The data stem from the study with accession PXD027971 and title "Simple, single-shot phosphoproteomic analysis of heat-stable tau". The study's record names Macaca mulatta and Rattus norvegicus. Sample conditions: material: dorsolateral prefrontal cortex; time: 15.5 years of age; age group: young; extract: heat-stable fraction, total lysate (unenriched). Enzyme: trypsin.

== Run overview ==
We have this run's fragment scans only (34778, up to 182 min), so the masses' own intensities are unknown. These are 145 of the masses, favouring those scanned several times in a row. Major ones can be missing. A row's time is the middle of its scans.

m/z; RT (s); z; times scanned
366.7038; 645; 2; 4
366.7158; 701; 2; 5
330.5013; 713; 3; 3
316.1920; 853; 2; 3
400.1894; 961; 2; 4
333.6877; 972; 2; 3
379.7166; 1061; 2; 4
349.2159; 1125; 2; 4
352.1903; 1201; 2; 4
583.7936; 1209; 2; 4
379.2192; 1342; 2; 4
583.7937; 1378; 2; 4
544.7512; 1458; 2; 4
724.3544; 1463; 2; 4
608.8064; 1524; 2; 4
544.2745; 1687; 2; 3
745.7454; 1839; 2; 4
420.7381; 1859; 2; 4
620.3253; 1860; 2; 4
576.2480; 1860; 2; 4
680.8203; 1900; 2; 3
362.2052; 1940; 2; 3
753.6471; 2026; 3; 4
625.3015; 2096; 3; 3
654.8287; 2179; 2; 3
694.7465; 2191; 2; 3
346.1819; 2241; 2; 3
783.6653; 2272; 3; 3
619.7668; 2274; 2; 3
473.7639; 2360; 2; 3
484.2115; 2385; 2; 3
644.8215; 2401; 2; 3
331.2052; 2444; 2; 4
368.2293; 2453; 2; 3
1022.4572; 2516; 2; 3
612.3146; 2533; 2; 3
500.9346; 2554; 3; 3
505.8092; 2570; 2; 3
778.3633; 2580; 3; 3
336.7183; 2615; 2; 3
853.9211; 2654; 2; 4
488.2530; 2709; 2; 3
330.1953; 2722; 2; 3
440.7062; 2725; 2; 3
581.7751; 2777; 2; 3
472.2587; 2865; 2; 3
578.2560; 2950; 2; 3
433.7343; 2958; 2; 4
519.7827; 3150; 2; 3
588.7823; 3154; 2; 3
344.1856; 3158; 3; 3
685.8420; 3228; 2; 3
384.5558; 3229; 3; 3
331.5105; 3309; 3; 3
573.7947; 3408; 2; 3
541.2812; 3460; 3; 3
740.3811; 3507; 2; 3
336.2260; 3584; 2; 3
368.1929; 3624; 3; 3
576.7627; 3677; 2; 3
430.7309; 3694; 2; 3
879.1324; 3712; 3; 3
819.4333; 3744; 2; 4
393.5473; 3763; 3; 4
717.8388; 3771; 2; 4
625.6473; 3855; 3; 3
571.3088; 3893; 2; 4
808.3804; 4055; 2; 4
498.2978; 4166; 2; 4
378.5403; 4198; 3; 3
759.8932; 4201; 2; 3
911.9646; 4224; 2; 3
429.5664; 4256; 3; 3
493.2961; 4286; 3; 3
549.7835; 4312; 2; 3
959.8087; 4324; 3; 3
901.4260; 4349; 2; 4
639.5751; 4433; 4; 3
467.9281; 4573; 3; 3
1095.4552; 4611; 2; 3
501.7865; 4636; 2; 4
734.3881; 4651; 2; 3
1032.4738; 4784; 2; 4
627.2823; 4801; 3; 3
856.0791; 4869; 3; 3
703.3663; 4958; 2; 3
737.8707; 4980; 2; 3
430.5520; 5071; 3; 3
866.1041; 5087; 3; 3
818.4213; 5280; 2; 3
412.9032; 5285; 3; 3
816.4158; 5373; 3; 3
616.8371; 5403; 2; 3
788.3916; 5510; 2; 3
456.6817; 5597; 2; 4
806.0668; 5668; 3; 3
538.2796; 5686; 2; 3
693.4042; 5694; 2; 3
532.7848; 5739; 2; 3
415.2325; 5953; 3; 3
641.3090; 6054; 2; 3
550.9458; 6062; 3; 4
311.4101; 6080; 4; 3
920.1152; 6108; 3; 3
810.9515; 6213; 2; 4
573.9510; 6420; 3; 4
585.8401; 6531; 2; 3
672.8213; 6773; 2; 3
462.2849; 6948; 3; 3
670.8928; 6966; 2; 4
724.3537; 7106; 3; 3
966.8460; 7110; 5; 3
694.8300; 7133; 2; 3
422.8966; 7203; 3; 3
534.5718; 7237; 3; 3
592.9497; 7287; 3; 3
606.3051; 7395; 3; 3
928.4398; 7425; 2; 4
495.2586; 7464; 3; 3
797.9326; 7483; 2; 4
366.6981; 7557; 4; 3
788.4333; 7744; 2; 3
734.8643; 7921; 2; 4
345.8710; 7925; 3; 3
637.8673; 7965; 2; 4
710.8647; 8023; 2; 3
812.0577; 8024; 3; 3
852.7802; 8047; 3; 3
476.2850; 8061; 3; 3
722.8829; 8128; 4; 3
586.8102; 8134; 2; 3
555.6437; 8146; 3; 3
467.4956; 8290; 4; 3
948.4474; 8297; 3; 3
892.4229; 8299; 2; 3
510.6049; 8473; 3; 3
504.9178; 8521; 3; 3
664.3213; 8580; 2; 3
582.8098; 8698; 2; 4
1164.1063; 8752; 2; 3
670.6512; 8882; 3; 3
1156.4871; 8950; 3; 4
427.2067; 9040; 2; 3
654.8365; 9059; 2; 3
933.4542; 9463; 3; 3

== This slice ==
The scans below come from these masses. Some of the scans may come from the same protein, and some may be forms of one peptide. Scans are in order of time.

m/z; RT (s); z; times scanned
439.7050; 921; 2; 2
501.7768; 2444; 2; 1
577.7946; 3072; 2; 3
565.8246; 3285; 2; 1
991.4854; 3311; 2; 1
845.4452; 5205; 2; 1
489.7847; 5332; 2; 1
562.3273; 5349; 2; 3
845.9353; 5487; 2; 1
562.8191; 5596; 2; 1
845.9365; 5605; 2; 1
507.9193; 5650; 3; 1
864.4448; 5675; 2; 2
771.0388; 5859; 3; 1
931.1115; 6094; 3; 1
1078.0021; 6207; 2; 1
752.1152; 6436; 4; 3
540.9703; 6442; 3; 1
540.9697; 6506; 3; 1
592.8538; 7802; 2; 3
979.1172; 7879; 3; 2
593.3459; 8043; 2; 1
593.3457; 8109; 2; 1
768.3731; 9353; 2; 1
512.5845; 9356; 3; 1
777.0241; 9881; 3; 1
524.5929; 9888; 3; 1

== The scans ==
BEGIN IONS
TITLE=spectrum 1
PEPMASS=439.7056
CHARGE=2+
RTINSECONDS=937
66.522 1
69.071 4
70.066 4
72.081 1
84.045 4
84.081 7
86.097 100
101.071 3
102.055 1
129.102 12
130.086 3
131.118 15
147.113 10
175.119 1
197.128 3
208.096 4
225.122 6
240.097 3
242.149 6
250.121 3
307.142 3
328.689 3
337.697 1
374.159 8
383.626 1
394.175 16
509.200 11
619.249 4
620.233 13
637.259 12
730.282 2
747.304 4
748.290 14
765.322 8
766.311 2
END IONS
Proposed peptide: IQQDSGCK
Estimated confidence: firm, 99%
Marked peaks:
- 84.045: Imm-Q-NH3
- 84.081: Imm-K-NH3
- 86.097: Imm-L/I
- 101.071: Imm-Q
- 129.102: y1-H2O
- 130.086: y1-NH3
- 147.113: y1
- 225.122: b2-NH3
- 242.149: b2
- 250.121: y2
- 307.142: y3
- 374.159: y7-H2O²⁺
- 394.175: y4
- 509.200: y5
- 619.249: y6-H2O
- 620.233: y6-NH3
- 637.259: y6
- 747.304: y7-H2O
- 748.290: y7-NH3
- 765.322: y7

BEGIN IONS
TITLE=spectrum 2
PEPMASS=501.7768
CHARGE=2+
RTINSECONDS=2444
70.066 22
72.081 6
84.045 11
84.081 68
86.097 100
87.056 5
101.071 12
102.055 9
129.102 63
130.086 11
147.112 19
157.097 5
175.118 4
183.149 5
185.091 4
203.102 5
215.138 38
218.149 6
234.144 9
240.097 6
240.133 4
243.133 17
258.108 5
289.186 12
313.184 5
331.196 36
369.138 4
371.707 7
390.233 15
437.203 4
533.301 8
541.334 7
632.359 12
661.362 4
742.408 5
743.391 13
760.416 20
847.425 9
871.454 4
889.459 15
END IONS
Proposed peptide: IEQELTAAK
Estimated confidence: firm, 99%
Marked peaks:
- 84.045: Imm-E-H2O
- 84.081: Imm-K-NH3
- 86.097: Imm-L/I
- 101.071: Imm-Q
- 102.055: Imm-E
- 129.102: y1-H2O
- 130.086: y1-NH3
- 147.112: y1
- 215.138: a2
- 218.149: y2
- 240.097: int. EQ-H2O
- 243.133: b2
- 258.108: int. EQ
- 289.186: y3
- 371.707: y7-H2O²⁺
- 390.233: y4
- 632.359: y6
- 742.408: y7-H2O
- 743.391: y7-NH3
- 760.416: y7
- 871.454: y8-H2O
- 889.459: y8

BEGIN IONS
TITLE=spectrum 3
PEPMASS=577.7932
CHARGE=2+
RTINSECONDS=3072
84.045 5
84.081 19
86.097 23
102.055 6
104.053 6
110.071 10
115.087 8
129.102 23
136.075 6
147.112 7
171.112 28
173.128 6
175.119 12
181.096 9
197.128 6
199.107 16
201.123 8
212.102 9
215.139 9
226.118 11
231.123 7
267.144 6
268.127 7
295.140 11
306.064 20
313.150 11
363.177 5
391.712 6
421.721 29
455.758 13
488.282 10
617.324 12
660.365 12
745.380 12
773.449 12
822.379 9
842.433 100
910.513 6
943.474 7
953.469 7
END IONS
Proposed peptide: GGPTPQEAIQ[+0.9840]R
Estimated confidence: good, 95%
Marked peaks:
- 84.045: Imm-E-H2O
- 86.097: Imm-L/I
- 102.055: Imm-E
- 171.112: int. PT-CO
- 175.119: y1
- 181.096: int. PT-H2O
- 199.107: int. PT
- 212.102: b3
- 226.118: int. PQ
- 295.140: b4-H2O
- 313.150: b4
- 421.721: y7²⁺
- 488.282: y4
- 617.324: y5
- 745.380: y6
- 842.433: y7
- 943.474: y8

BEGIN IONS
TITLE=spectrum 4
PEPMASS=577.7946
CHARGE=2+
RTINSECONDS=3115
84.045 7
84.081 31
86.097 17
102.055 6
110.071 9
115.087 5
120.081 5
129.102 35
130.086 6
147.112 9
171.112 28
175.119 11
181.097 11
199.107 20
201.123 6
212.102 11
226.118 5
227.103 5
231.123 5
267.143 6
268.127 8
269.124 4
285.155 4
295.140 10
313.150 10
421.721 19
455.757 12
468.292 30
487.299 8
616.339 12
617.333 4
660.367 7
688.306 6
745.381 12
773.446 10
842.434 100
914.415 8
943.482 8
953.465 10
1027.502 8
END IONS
Same precursor as scan 3. A modification may sit on another residue here, which would move the fragments between the two sites. Shared peaks include scan 3's b3, b4, y1, y6, y7, y7²⁺ and y8.
Proposed peptide: GGPTPQ[+0.9840]EAIQR
Estimated confidence: firm, 98%
Marked peaks:
- 84.045: Imm-E-H2O
- 86.097: Imm-L/I
- 102.055: Imm-E
- 171.112: int. PT-CO
- 175.119: y1
- 181.097: int. PT-H2O
- 199.107: int. PT
- 212.102: b3
- 227.103: int. PQ[+0.9840]
- 285.155: a4
- 295.140: b4-H2O
- 313.150: b4
- 421.721: y7²⁺
- 487.299: y4
- 616.339: y5
- 745.381: y6
- 842.434: y7
- 943.482: y8

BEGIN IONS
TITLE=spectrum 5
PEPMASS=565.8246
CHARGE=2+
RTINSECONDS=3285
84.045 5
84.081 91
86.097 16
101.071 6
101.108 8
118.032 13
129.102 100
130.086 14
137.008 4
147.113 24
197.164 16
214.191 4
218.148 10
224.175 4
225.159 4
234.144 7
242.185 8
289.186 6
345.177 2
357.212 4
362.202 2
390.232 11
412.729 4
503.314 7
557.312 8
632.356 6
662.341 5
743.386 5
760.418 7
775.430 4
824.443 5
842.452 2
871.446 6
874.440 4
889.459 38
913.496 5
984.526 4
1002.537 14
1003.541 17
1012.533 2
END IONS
Relative to scan 2, the neutral mass is about 128.10 Da heavier. Shared peaks include scan 2's y1, y2, y3, y4, y6, y7 and y8.
Proposed peptide: KIEQELTAAK
Estimated confidence: firm, 99%
Marked peaks:
- 84.045: Imm-E-H2O
- 84.081: Imm-K-NH3
- 86.097: Imm-L/I
- 101.071: Imm-Q
- 101.108: a1
- 129.102: y1-H2O
- 130.086: y1-NH3
- 147.113: y1
- 214.191: a2
- 218.148: y2
- 224.175: b2-H2O
- 225.159: b2-NH3
- 242.185: b2
- 289.186: y3
- 362.202: b6-H2O²⁺
- 390.232: y4
- 412.729: b7-H2O²⁺
- 503.314: y5
- 557.312: p-NH3²⁺
- 632.356: y6
- 743.386: y7-NH3
- 760.418: y7
- 824.443: b7-H2O
- 842.452: b7
- 871.446: y8-H2O
- 889.459: y8
- 913.496: b8
- 984.526: b9
- 1002.537: y9
Looks chimeric with: KLDLSNVQSK, 2+, precursor 566.32. Ions: y2 234.144, b3 357.212, y6 662.341, y7 775.430, y9 1003.541

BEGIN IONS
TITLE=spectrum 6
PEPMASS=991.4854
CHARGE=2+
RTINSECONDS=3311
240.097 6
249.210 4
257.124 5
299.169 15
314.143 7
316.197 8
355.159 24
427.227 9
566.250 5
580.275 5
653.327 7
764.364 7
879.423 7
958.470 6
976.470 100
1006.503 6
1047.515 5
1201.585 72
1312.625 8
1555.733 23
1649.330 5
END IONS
Proposed peptide: IGQQPQ[+0.9840]QPGAPPQQDYTK
Estimated confidence: fair, 75%
Lower-ranked matches: IGQQPQQ[+0.9840]PGAPPQQDYTK (speculative, 10%)
Marked peaks, taking the likeliest candidate:
- 257.124: int. QQ
- 299.169: b3
- 314.143: int. GQQ
- 355.159: int. QPQ[+0.9840]
- 427.227: b4
- 580.275: int. PQ[+0.9840]QPGA
- 653.327: b6
- 764.364: b7-NH3
- 879.423: y7
- 958.470: y8-H2O
- 976.470: y8
- 1006.503: b10
- 1047.515: y9
- 1201.585: y11
- 1312.625: y12-NH3
- 1555.733: y14

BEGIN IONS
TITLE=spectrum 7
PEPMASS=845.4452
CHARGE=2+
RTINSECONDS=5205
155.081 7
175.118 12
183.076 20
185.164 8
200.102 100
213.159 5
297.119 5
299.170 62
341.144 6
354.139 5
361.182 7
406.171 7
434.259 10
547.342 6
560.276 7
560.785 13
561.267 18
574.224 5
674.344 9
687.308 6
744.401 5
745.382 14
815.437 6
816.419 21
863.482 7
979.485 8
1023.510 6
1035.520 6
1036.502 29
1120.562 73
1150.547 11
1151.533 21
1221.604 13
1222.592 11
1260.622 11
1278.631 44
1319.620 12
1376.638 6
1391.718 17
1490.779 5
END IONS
Proposed peptide: AQVIGTPC[+57.0215]STQISSLK
Estimated confidence: firm, 99%
Marked peaks:
- 183.076: b2-NH3
- 185.164: int. VI-CO
- 200.102: b2
- 213.159: int. VI
- 299.170: b3
- 434.259: y4
- 547.342: y5
- 560.785: y10²⁺
- 574.224: int. PC[+57.0215]STQ
- 687.308: int. PC[+57.0215]STQI
- 863.482: y8
- 1023.510: y9
- 1120.562: y10
- 1221.604: y11
- 1260.622: y12-H2O
- 1278.631: y12
- 1391.718: y13
- 1490.779: y14

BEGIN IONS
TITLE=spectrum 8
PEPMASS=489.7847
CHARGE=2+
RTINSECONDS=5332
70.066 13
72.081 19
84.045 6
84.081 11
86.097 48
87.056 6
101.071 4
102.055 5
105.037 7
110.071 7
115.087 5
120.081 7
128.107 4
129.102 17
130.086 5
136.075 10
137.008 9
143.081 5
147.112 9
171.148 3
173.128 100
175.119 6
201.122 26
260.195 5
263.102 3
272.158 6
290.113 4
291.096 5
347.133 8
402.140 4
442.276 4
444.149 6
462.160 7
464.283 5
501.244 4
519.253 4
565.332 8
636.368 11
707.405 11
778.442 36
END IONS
Proposed peptide: SIAAATGFIK
Estimated confidence: firm, 99%
Marked peaks:
- 84.081: Imm-K-NH3
- 86.097: Imm-L/I
- 115.087: int. AA-CO
- 120.081: Imm-F
- 129.102: y1-H2O
- 130.086: y1-NH3
- 143.081: int. AA
- 147.112: y1
- 173.128: a2
- 201.122: b2
- 260.195: y2
- 272.158: b3
- 464.283: y4
- 565.332: y5
- 636.368: y6
- 707.405: y7
- 778.442: y8

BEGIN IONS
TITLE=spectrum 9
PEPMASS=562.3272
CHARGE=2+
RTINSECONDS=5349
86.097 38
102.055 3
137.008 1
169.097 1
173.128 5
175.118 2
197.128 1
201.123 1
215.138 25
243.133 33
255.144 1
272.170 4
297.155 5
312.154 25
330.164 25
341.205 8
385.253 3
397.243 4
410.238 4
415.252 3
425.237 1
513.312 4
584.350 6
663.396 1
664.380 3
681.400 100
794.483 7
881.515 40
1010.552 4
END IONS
Proposed peptide: LESLPAQLPR
Estimated confidence: firm, 99%
Marked peaks:
- 86.097: Imm-L/I
- 102.055: Imm-E
- 169.097: int. PA
- 173.128: int. SL-CO
- 175.118: y1
- 201.123: int. SL
- 215.138: a2
- 243.133: b2
- 255.144: y2-NH3
- 272.170: y2
- 297.155: int. PAQ
- 312.154: b3-H2O
- 330.164: b3
- 341.205: y6²⁺
- 385.253: y3
- 410.238: int. LPAQ
- 425.237: b4-H2O
- 513.312: y4
- 584.350: y5
- 664.380: y6-NH3
- 681.400: y6
- 794.483: y7
- 881.515: y8
- 1010.552: y9

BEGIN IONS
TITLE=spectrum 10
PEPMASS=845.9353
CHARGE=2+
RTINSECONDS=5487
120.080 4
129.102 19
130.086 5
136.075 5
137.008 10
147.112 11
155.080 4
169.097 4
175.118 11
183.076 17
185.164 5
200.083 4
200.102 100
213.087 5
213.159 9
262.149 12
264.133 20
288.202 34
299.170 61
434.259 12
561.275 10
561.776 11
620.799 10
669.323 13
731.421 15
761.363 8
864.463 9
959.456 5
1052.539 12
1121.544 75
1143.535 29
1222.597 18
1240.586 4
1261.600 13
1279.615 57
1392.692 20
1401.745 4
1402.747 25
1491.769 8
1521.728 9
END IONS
Relative to scan 7, the neutral mass is about 0.98 Da heavier. Shared peaks include scan 7's b2, b3 and y4. Moved by the same mass, divided by the ion's charge: scan 7's y8 to 864.463, y10 to 1121.544, y10²⁺ to 561.275, y11 to 1222.597, y12 to 1279.615.
Proposed peptide: AQVIGTPC[+57.0215]STQ[+0.9840]ISSLK
Estimated confidence: good, 90%
Marked peaks:
- 129.102: y1-H2O
- 130.086: y1-NH3
- 147.112: y1
- 183.076: b2-NH3
- 185.164: int. VI-CO
- 200.102: b2
- 213.159: int. VI
- 299.170: b3
- 434.259: y4
- 561.275: y10²⁺
- 561.776: y10²⁺ isotope
- 864.463: y8
- 1121.544: y10
- 1222.597: y11
- 1240.586: b12-NH3
- 1261.600: y12-H2O
- 1279.615: y12
- 1392.692: y13
- 1491.769: y14

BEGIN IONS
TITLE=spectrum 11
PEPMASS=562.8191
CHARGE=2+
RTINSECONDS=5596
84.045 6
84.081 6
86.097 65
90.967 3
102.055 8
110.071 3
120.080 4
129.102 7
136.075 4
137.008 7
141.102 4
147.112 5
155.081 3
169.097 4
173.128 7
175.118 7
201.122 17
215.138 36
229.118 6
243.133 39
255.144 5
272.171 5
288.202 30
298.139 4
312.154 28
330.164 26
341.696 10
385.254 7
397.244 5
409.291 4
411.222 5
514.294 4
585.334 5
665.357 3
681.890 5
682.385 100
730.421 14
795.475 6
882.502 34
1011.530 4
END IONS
Relative to scan 9, the neutral mass is about 0.98 Da heavier. Shared peaks include that scan's b2, b3, y1, y2 and y3. Shifted by that mass, divided by the ion's charge: scan 9's y4 to 514.294, y5 to 585.334, y6 to 682.385, y6²⁺ to 341.696, y7 to 795.475.
Proposed peptide: LESLPAQ[+0.9840]LPR
Estimated confidence: firm, 99%
Marked peaks:
- 84.045: Imm-E-H2O
- 86.097: Imm-L/I
- 102.055: Imm-E
- 141.102: int. PA-CO
- 169.097: int. PA
- 173.128: int. SL-CO
- 175.118: y1
- 201.122: int. SL
- 215.138: a2
- 243.133: b2
- 255.144: y2-NH3
- 272.171: y2
- 298.139: int. PAQ[+0.9840]
- 312.154: b3-H2O
- 330.164: b3
- 341.696: y6²⁺
- 385.254: y3
- 411.222: int. LPAQ[+0.9840]
- 514.294: y4
- 585.334: y5
- 665.357: y6-NH3
- 682.385: y6
- 795.475: y7
- 882.502: y8

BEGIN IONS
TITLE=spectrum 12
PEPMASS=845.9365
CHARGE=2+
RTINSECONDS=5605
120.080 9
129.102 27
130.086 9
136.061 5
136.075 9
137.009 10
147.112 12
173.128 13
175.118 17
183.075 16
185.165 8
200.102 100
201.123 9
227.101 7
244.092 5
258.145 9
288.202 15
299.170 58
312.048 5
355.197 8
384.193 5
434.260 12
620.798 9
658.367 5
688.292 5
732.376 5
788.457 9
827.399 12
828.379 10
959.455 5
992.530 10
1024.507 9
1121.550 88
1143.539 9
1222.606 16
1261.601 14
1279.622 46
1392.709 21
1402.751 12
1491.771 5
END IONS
The same precursor as scan 10, but 2 min later. Shared peaks include scan 10's b3, y1, y4, y10, y11, y12, y13 and y14.
Proposed peptide: AQVIGTPC[+57.0215]STQ[+0.9840]ISSLK
Estimated confidence: good, 90%
Marked peaks:
- 129.102: y1-H2O
- 130.086: y1-NH3
- 147.112: y1
- 173.128: int. IS-CO
- 183.075: b2-NH3
- 200.102: b2
- 201.123: int. IS
- 299.170: b3
- 434.260: y4
- 658.367: y6-H2O
- 688.292: int. PC[+57.0215]STQ[+0.9840]I
- 827.399: b8
- 1024.507: y9
- 1121.550: y10
- 1222.606: y11
- 1261.601: y12-H2O
- 1279.622: y12
- 1392.709: y13
- 1491.771: y14

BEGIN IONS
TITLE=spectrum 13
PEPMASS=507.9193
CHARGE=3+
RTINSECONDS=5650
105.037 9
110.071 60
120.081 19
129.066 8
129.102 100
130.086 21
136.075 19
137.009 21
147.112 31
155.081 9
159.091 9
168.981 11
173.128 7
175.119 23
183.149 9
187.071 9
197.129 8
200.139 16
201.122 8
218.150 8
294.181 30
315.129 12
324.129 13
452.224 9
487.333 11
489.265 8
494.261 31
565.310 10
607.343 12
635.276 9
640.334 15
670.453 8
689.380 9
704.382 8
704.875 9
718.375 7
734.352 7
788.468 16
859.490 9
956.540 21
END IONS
Proposed peptide: ADQLTEEQIAEFK
Estimated confidence: firm, 99%
Marked peaks:
- 120.081: Imm-F
- 129.102: y1-H2O
- 130.086: y1-NH3
- 147.112: y1
- 187.071: b2
- 294.181: y2
- 315.129: b3
- 494.261: y4
- 607.343: y5
- 718.375: y6-NH3

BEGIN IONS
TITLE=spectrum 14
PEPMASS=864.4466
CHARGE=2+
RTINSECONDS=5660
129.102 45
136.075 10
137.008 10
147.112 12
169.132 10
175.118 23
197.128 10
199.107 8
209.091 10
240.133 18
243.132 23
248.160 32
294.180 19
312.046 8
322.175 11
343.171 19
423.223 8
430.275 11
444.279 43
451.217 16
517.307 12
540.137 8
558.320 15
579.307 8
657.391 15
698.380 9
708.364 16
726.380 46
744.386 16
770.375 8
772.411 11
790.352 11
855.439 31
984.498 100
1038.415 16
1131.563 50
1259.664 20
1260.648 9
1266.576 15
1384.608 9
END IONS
Proposed peptide: EPLEKFPDDVNPVTK
Estimated confidence: firm, 99%
Marked peaks:
- 129.102: y1-H2O
- 147.112: y1
- 169.132: int. PV-CO
- 197.128: int. PV
- 199.107: a2
- 209.091: b2-H2O
- 243.132: int. LE
- 248.160: y2
- 322.175: b3-H2O
- 444.279: y4
- 451.217: b4-H2O
- 558.320: y5
- 579.307: b5-H2O
- 657.391: y6
- 726.380: b6-H2O
- 744.386: b6
- 772.411: y7
- 855.439: p-H2O²⁺
- 984.498: y9
- 1131.563: y10
- 1259.664: y11

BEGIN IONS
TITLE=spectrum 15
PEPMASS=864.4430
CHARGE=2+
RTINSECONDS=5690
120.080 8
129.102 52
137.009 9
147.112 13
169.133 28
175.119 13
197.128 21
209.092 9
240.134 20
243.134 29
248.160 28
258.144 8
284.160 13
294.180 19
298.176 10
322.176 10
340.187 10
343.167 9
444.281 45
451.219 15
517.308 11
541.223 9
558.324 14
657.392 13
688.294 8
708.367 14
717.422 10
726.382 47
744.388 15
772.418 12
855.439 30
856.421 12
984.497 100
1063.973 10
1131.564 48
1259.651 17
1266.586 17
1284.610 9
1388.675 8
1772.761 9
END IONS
Same precursor as scan 14. The peaks in common include scan 14's y2, y4, y5, y6, y7, y9, y10 and y11.
Proposed peptide: EPLEKFPDDVNPVTK
Estimated confidence: firm, 99%
Marked peaks:
- 120.080: Imm-F
- 129.102: y1-H2O
- 147.112: y1
- 169.133: int. PV-CO
- 197.128: int. PV
- 209.092: b2-H2O
- 240.134: int. EK-H2O
- 243.134: int. LE
- 248.160: y2
- 258.144: int. EK
- 298.176: int. PVT
- 322.176: b3-H2O
- 340.187: b3
- 444.281: y4
- 451.219: b4-H2O
- 541.223: int. PDDVN
- 558.324: y5
- 657.392: y6
- 726.382: b6-H2O
- 744.388: b6
- 772.418: y7
- 855.439: p-H2O²⁺
- 984.497: y9
- 1131.564: y10
- 1259.651: y11
- 1266.586: b11-H2O
- 1284.610: b11

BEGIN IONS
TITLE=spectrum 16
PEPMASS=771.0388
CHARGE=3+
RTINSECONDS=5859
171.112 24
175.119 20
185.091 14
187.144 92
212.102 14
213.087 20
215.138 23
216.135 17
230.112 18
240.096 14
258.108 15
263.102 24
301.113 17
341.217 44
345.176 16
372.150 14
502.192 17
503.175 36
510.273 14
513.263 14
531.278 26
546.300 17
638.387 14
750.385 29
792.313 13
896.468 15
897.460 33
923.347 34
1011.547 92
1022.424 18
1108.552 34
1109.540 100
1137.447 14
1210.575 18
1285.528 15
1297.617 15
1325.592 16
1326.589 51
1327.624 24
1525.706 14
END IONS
Proposed peptide: IGGDAATTVNNSTPDFGFGGQ[+0.9840]KR
Estimated confidence: good, 85%
Marked peaks:
- 171.112: b2
- 175.119: y1
- 258.108: int. DAA
- 301.113: int. GGDA
- 345.176: int. AATT
- 546.300: y5
- 750.385: y7
- 897.460: y8
- 1109.540: y10
- 1210.575: y11
- 1297.617: y12
- 1525.706: y14

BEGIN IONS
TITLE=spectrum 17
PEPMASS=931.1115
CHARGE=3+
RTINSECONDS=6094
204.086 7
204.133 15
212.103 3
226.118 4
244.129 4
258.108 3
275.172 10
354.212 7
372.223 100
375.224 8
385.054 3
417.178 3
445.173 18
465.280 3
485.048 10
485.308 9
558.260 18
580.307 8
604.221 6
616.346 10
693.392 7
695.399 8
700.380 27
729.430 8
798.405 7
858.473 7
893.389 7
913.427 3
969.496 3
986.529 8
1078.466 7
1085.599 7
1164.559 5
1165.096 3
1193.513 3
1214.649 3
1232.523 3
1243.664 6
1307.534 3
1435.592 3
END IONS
Proposed peptide: GGPPGQFHDNANGGQNGTVQEIMIPAGK
Estimated confidence: good, 90%
Marked peaks:
- 204.133: y2
- 212.103: b3
- 226.118: int. PAG
- 258.108: int. QE
- 275.172: y3
- 354.212: y4-H2O
- 372.223: y4
- 485.308: y5
- 616.346: y6
- 729.430: y7
- 858.473: y8
- 893.389: b9
- 969.496: y9-NH3
- 986.529: y9
- 1078.466: b11
- 1085.599: y10
- 1243.664: y12

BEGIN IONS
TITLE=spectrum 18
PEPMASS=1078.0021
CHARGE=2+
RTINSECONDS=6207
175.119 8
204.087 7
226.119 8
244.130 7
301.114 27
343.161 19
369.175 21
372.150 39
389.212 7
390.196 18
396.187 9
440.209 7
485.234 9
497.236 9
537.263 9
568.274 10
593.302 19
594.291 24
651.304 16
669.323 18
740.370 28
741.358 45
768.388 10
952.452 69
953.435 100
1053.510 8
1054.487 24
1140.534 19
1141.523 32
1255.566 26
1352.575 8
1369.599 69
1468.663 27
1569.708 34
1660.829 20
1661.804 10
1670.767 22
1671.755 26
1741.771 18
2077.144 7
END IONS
Against scan 16, this peptide measures about 156.10 Da lighter. Moved by the same mass: that scan's y5 to 390.196 (y4 here), y7 to 594.291 (y6 here), y8 to 741.358 (y7 here), y10 to 953.435 (y9 here), y11 to 1054.487 (y10 here).
Proposed peptide: IGGDAATTVNNSTPDFGFGGQ[+0.9840]K
Estimated confidence: good, 90%
Marked peaks:
- 226.119: int. AAT-H2O
- 244.130: int. AAT
- 301.114: int. GGDA
- 343.161: b4
- 390.196: y4
- 396.187: b5-H2O
- 485.234: b6
- 537.263: y5
- 568.274: b7-H2O
- 594.291: y6
- 669.323: b8-H2O
- 741.358: y7
- 768.388: b9-H2O
- 953.435: y9
- 1054.487: y10
- 1141.523: y11
- 1255.566: y12
- 1352.575: y13-NH3
- 1369.599: y13
- 1468.663: y14
- 1569.708: y15
- 1670.767: y16
- 1741.771: y17

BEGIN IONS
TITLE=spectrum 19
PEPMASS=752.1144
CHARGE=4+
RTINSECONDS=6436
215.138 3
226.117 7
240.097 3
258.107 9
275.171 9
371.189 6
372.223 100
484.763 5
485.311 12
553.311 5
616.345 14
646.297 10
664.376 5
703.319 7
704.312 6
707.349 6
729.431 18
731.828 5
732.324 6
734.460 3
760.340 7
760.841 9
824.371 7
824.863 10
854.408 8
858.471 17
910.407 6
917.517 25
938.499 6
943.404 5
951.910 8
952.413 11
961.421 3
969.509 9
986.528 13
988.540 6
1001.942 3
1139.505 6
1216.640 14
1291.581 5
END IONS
Against scan 17, this peptide measures about 214.12 Da heavier. The peaks in common include scan 17's y3, y4, y5, y6, y7, y8 and y9.
Proposed peptide: GRGGPPGQFHDNANGGQN[+0.9840]GTVQEIMIPAGK
Estimated confidence: tentative, 50%
Lower-ranked matches: GRGGPPGQFHDNANGGQNGTVQEIMIPAGK with an M+1 precursor (speculative, 25%); GRGGPPGQFHDNANGGQ[+0.9840]NGTVQEIMIPAGK (speculative, 10%)
Marked peaks, taking the likeliest candidate:
- 226.117: int. PAG
- 240.097: int. QE-H2O
- 258.107: int. QE
- 275.171: y3
- 371.189: int. QEI
- 372.223: y4
- 484.763: y9-H2O²⁺
- 485.311: y5
- 616.345: y6
- 646.297: b13²⁺
- 703.319: b14²⁺
- 707.349: b8
- 729.431: y7
- 731.828: b15²⁺
- 732.324: b15²⁺ isotope
- 760.340: b16²⁺
- 760.841: b16²⁺ isotope
- 824.371: b17²⁺
- 858.471: y8
- 951.910: b20-H2O²⁺
- 952.413: b20-H2O²⁺ isotope
- 969.509: y9-NH3
- 986.528: y9
- 1001.942: b21-NH3²⁺
- 1291.581: b13

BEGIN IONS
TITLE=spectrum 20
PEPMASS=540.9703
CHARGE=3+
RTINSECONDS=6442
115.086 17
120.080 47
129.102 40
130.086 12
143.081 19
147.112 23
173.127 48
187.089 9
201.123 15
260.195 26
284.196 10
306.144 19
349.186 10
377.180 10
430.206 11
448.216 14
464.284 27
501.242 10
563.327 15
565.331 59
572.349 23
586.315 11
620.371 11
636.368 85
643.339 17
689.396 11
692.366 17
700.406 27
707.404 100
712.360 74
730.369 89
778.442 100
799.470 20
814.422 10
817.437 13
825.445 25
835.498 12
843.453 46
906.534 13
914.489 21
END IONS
Against scan 8, this peptide measures about 642.33 Da heavier. The peaks in common include that scan's y1, y2, y4, y5, y6, y7 and y8. Moved by the same mass: scan 8's b2 to 843.453 (b9 here), b3 to 914.489 (b10 here).
Proposed peptide: KTVEGAGSIAAATGFIK
Estimated confidence: firm, 99%
Marked peaks:
- 115.086: int. AA-CO
- 120.080: Imm-F
- 129.102: y1-H2O
- 130.086: y1-NH3
- 143.081: int. AA
- 147.112: y1
- 173.127: int. TV-CO
- 201.123: int. TV
- 260.195: y2
- 306.144: int. TGF
- 377.180: int. ATGF
- 464.284: y4
- 565.331: y5
- 586.315: b6
- 636.368: y6
- 643.339: b7
- 689.396: y7-H2O
- 707.404: y7
- 712.360: b8-H2O
- 730.369: b8
- 778.442: y8
- 825.445: b9-H2O
- 843.453: b9
- 914.489: b10

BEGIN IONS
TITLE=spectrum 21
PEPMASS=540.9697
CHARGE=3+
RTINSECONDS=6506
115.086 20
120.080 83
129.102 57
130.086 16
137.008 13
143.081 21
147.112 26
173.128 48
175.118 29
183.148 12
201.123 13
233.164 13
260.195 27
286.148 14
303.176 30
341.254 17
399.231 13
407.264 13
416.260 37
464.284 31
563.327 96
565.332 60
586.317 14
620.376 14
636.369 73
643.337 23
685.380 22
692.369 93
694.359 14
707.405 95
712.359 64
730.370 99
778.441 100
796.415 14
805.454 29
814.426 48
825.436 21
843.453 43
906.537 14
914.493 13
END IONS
The same precursor as scan 20. Shared peaks include that scan's b10, y1, y2, y4, y5, y6, y7 and y8.
Proposed peptide: KTVEGAGSIAAATGFIK
Estimated confidence: firm, 99%
Marked peaks:
- 115.086: int. AA-CO
- 120.080: Imm-F
- 129.102: y1-H2O
- 130.086: y1-NH3
- 143.081: int. AA
- 147.112: y1
- 173.128: int. TV-CO
- 201.123: int. TV
- 260.195: y2
- 407.264: y3
- 464.284: y4
- 565.332: y5
- 586.317: b6
- 636.369: y6
- 643.337: b7
- 707.405: y7
- 712.359: b8-H2O
- 730.370: b8
- 778.441: y8
- 825.436: b9-H2O
- 843.453: b9
- 914.493: b10

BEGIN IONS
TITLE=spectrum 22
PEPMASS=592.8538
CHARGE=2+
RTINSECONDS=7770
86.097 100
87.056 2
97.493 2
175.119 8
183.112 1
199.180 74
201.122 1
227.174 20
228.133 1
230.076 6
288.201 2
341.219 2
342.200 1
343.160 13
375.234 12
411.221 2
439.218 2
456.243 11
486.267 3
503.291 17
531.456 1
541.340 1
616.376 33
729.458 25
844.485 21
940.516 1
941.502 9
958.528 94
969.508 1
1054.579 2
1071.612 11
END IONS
Proposed peptide: IINDLLQSLR
Estimated confidence: firm, 99%
Marked peaks:
- 86.097: Imm-L/I
- 87.056: Imm-N
- 175.119: y1
- 183.112: int. SL-H2O
- 199.180: a2
- 201.122: int. SL
- 227.174: b2
- 228.133: int. IN
- 230.076: int. ND
- 288.201: y2
- 341.219: b3
- 342.200: int. DLL
- 343.160: int. IND
- 375.234: y3
- 439.218: b4-NH3
- 456.243: b4
- 486.267: y4-NH3
- 503.291: y4
- 616.376: y5
- 729.458: y6
- 844.485: y7
- 940.516: y8-H2O
- 941.502: y8-NH3
- 958.528: y8
- 1054.579: y9-NH3
- 1071.612: y9

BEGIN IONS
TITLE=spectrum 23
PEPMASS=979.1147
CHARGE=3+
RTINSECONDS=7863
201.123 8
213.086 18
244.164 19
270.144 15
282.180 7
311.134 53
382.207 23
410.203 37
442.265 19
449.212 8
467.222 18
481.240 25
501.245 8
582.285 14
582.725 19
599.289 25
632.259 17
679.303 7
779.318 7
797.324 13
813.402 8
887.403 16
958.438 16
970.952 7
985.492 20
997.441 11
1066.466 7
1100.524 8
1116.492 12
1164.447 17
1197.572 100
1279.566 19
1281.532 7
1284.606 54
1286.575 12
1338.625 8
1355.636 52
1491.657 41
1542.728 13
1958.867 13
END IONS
Proposed peptide: Q[-17.0265]AQVATGGGPGAPPGSQPDYSAAWAEYYR
Estimated confidence: speculative, 20%
Lower-ranked matches: QAQ[-17.0265]VATGGGPGAPPGSQPDYSAAWAEYYR (speculative, 20%)
Marked peaks, taking the likeliest candidate:
- 311.134: b3
- 382.207: a4
- 410.203: b4
- 467.222: int. PPGSQ
- 481.240: b5
- 501.245: y3
- 582.285: b6
- 679.303: b8-NH3
- 887.403: y6
- 958.438: y7
- 1279.566: y10
- 1491.657: y12

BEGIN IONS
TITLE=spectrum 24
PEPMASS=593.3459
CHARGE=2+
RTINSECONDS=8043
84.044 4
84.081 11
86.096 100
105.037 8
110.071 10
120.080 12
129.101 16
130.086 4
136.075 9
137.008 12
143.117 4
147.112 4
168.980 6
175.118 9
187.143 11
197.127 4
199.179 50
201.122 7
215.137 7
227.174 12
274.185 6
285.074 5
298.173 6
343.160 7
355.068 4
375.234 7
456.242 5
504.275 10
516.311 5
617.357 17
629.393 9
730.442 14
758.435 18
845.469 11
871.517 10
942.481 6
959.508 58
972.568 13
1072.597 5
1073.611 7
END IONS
Relative to scan 22, the neutral mass is about 0.98 Da heavier. The peaks in common include scan 22's b2, b4, y1 and y3. Moved by the same mass: scan 22's y4 to 504.275, y5 to 617.357, y6 to 730.442, y7 to 845.469, y8 to 959.508.
Proposed peptide: IINDLLQ[+0.9840]SLR
Estimated confidence: firm, 99%
Marked peaks:
- 86.096: Imm-L/I
- 175.118: y1
- 199.179: a2
- 201.122: int. SL
- 227.174: b2
- 343.160: int. IND
- 375.234: y3
- 456.242: b4
- 504.275: y4
- 617.357: y5
- 730.442: y6
- 845.469: y7
- 942.481: y8-NH3
- 959.508: y8
- 1072.597: y9

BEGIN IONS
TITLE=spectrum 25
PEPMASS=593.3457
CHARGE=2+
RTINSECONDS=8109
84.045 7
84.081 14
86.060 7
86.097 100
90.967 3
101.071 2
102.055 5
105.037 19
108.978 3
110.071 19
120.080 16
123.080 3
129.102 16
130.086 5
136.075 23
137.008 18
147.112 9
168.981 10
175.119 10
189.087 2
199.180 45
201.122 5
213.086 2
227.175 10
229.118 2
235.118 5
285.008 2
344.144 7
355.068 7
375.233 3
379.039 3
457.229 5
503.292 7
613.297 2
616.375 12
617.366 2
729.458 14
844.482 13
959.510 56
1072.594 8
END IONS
Same precursor as scan 24. A modification may sit on another residue here, which would move the fragments between the two sites. Shared peaks include scan 24's b2, y1, y3, y8 and y9.
Proposed peptide: IIN[+0.9840]DLLQSLR
Estimated confidence: firm, 99%
Marked peaks:
- 84.045: Imm-Q-NH3
- 86.097: Imm-L/I
- 101.071: Imm-Q
- 175.119: y1
- 199.180: a2
- 201.122: int. SL
- 227.175: b2
- 229.118: int. IN[+0.9840]
- 344.144: int. IN[+0.9840]D
- 375.233: y3
- 457.229: b4
- 503.292: y4
- 616.375: y5
- 729.458: y6
- 844.482: y7
- 959.510: y8
- 1072.594: y9

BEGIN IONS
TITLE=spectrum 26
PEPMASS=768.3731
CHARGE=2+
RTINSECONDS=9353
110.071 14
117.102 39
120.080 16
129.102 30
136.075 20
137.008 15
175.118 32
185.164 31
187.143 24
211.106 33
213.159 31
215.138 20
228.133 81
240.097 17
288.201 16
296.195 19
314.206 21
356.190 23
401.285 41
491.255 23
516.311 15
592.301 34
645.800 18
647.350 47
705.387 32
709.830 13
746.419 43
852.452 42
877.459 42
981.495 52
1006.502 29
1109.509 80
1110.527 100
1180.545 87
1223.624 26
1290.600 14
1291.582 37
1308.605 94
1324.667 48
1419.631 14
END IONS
Proposed peptide: VQQACEMVMDILR
Estimated confidence: firm, 99%
Marked peaks:
- 175.118: y1
- 211.106: b2-NH3
- 228.133: b2
- 288.201: y2
- 356.190: b3
- 401.285: y3
- 516.311: y4
- 645.800: y11-H2O²⁺
- 647.350: y5
- 709.830: y12-H2O²⁺
- 746.419: y6
- 877.459: y7
- 1006.502: y8
- 1109.509: y9
- 1180.545: y10
- 1290.600: y11-H2O
- 1291.582: y11-NH3
- 1308.605: y11
- 1419.631: y12-NH3

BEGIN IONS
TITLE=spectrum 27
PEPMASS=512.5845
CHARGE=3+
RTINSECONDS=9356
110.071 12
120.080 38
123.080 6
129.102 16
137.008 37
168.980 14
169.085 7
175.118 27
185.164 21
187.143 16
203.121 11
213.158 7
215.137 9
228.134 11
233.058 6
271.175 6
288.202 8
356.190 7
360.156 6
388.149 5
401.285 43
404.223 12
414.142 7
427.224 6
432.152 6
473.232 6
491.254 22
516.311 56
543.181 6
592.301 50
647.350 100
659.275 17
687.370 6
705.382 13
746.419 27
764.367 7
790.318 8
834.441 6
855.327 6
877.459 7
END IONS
The same neutral mass as scan 26, in a different charge state and at about the same time. Recurring here: that scan's b3, y1, y2, y3, y4, y5, y6 and y7.
Proposed peptide: VQQACEMVMDILR
Estimated confidence: firm, 99%
Marked peaks:
- 175.118: y1
- 228.134: b2
- 233.058: int. CE
- 271.175: y2-NH3
- 288.202: y2
- 356.190: b3
- 360.156: int. EMV
- 401.285: y3
- 427.224: b4
- 432.152: int. QACE
- 516.311: y4
- 647.350: y5
- 659.275: b6
- 746.419: y6
- 790.318: b7
- 877.459: y7

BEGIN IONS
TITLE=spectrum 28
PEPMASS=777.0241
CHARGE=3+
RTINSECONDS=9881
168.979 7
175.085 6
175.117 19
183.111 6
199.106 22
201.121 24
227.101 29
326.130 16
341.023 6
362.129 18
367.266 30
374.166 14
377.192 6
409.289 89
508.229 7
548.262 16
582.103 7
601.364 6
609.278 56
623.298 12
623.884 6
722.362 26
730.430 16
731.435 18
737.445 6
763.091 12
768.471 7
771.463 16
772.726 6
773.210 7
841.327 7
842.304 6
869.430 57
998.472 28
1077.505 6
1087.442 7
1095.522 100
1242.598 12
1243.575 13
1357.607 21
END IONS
Proposed peptide: EVDADGNGTIDFPEFLTMMAR
Estimated confidence: firm, 99%
Marked peaks:
- 175.117: y1
- 199.106: int. PE-CO
- 201.121: a2
- 227.101: int. PE
- 326.130: b3-H2O
- 374.166: int. FPE
- 377.192: y3
- 508.229: y4
- 548.262: y9²⁺
- 609.278: y5
- 722.362: y6
- 841.327: b9-H2O
- 842.304: b9-NH3
- 869.430: y7
- 998.472: y8
- 1077.505: y9-H2O
- 1087.442: b11
- 1095.522: y9
- 1242.598: y10
- 1357.607: y11

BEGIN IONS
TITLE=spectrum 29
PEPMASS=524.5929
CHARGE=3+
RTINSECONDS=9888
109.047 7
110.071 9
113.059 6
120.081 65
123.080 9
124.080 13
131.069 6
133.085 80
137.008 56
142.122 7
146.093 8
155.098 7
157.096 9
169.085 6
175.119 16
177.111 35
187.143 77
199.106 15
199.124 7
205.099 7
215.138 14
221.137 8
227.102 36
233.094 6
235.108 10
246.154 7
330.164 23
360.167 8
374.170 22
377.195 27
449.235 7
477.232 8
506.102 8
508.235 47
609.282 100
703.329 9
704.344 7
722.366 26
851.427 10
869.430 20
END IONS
Relative to scan 28, this peptide measures about 757.29 Da lighter. Shared peaks include scan 28's y1, y3, y4, y5, y6 and y7.
Proposed peptide: TIDFPEFLTMMAR
Estimated confidence: firm, 99%
Marked peaks:
- 120.081: Imm-F
- 175.119: y1
- 187.143: a2
- 199.106: int. PE-CO
- 205.099: int. TM-CO
- 215.138: b2
- 227.102: int. PE
- 233.094: int. TM
- 246.154: y2
- 330.164: b3
- 360.167: y3-NH3
- 374.170: int. FPE
- 377.195: y3
- 449.235: a4
- 477.232: b4
- 508.235: y4
- 609.282: y5
- 703.329: b6
- 722.366: y6
- 851.427: y7-H2O
- 869.430: y7

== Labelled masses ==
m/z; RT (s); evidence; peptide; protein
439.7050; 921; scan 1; IQQDSGCK; KHSRP
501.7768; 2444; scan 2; IEQELTAAK; CHMP4B
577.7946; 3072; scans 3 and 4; GGPTPQ[+0.9840]EAIQR; CHMP4B
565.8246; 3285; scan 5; KIEQELTAAK; CHMP4B
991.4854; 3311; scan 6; IGQQPQ[+0.9840]QPGAPPQQDYTK (site uncertain); KHSRP
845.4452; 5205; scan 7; AQVIGTPC[+57.0215]STQISSLK; OMG
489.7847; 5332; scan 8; SIAAATGFIK; SNCA
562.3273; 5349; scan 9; LESLPAQLPR; OMG
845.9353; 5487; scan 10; AQVIGTPC[+57.0215]STQ[+0.9840]ISSLK; OMG
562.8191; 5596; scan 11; LESLPAQ[+0.9840]LPR; OMG
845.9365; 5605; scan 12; AQVIGTPC[+57.0215]STQ[+0.9840]ISSLK; OMG
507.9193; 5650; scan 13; ADQLTEEQIAEFK; Calm1
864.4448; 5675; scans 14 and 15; EPLEKFPDDVNPVTK; SDHAF4
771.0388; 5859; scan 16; IGGDAATTVNNSTPDFGFGGQ[+0.9840]KR; KHSRP
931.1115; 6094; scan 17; GGPPGQFHDNANGGQNGTVQEIMIPAGK; KHSRP
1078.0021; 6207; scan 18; IGGDAATTVNNSTPDFGFGGQ[+0.9840]K; KHSRP
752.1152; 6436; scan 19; GRGGPPGQFHDNANGGQN[+0.9840]GTVQEIMIPAGK (modification uncertain); KHSRP
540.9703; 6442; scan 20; KTVEGAGSIAAATGFIK; SNCA
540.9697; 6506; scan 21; KTVEGAGSIAAATGFIK; SNCA
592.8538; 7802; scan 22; IINDLLQSLR; KHSRP
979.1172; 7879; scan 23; Q[-17.0265]AQVATGGGPGAPPGSQPDYSAAWAEYYR (only a guess); KHSRP, if the peptide is right
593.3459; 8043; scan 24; IINDLLQ[+0.9840]SLR; KHSRP
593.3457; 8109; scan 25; IIN[+0.9840]DLLQSLR; KHSRP
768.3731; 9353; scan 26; VQQACEMVMDILR; KHSRP
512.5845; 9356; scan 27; VQQACEMVMDILR; KHSRP
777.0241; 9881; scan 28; EVDADGNGTIDFPEFLTMMAR; Calm1
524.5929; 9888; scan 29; TIDFPEFLTMMAR; Calm1

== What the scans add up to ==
- Scans 1, 6, 16, 17, 18, 19, 22, 24, 25, 26 and 27: 8 peptides of Far upstream element-binding protein 2 (KHSRP, F7G3Z1). These scans cover residues 88-110, 170-177, 215-244, 292-304, 385-394 and 629-646 of its 711 residues. Scan 23 may belong here too.
- Scans 2, 3, 4 and 5: 3 peptides of Charged multivesicular body protein 4B (CHMP4B, H9FPW6). These scans cover residues 18-28 and 46-55 of its 224 residues.
- Scans 7, 9, 10, 11 and 12: 2 peptides of Oligodendrocyte-myelin glycoprotein (OMG, F7GZA4). These scans cover residues 90-99 and 247-262 of its 440 residues.
- Scans 8, 20 and 21: 2 peptides of Alpha-synuclein (SNCA, P61143). These scans cover residues 80-96 of its 140 residues.
- Scans 13, 28 and 29: 3 peptides of Calmodulin-1 (Calm1, P0DP29, Rattus norvegicus). These scans cover residues 2-14 and 55-75 of its 149 residues.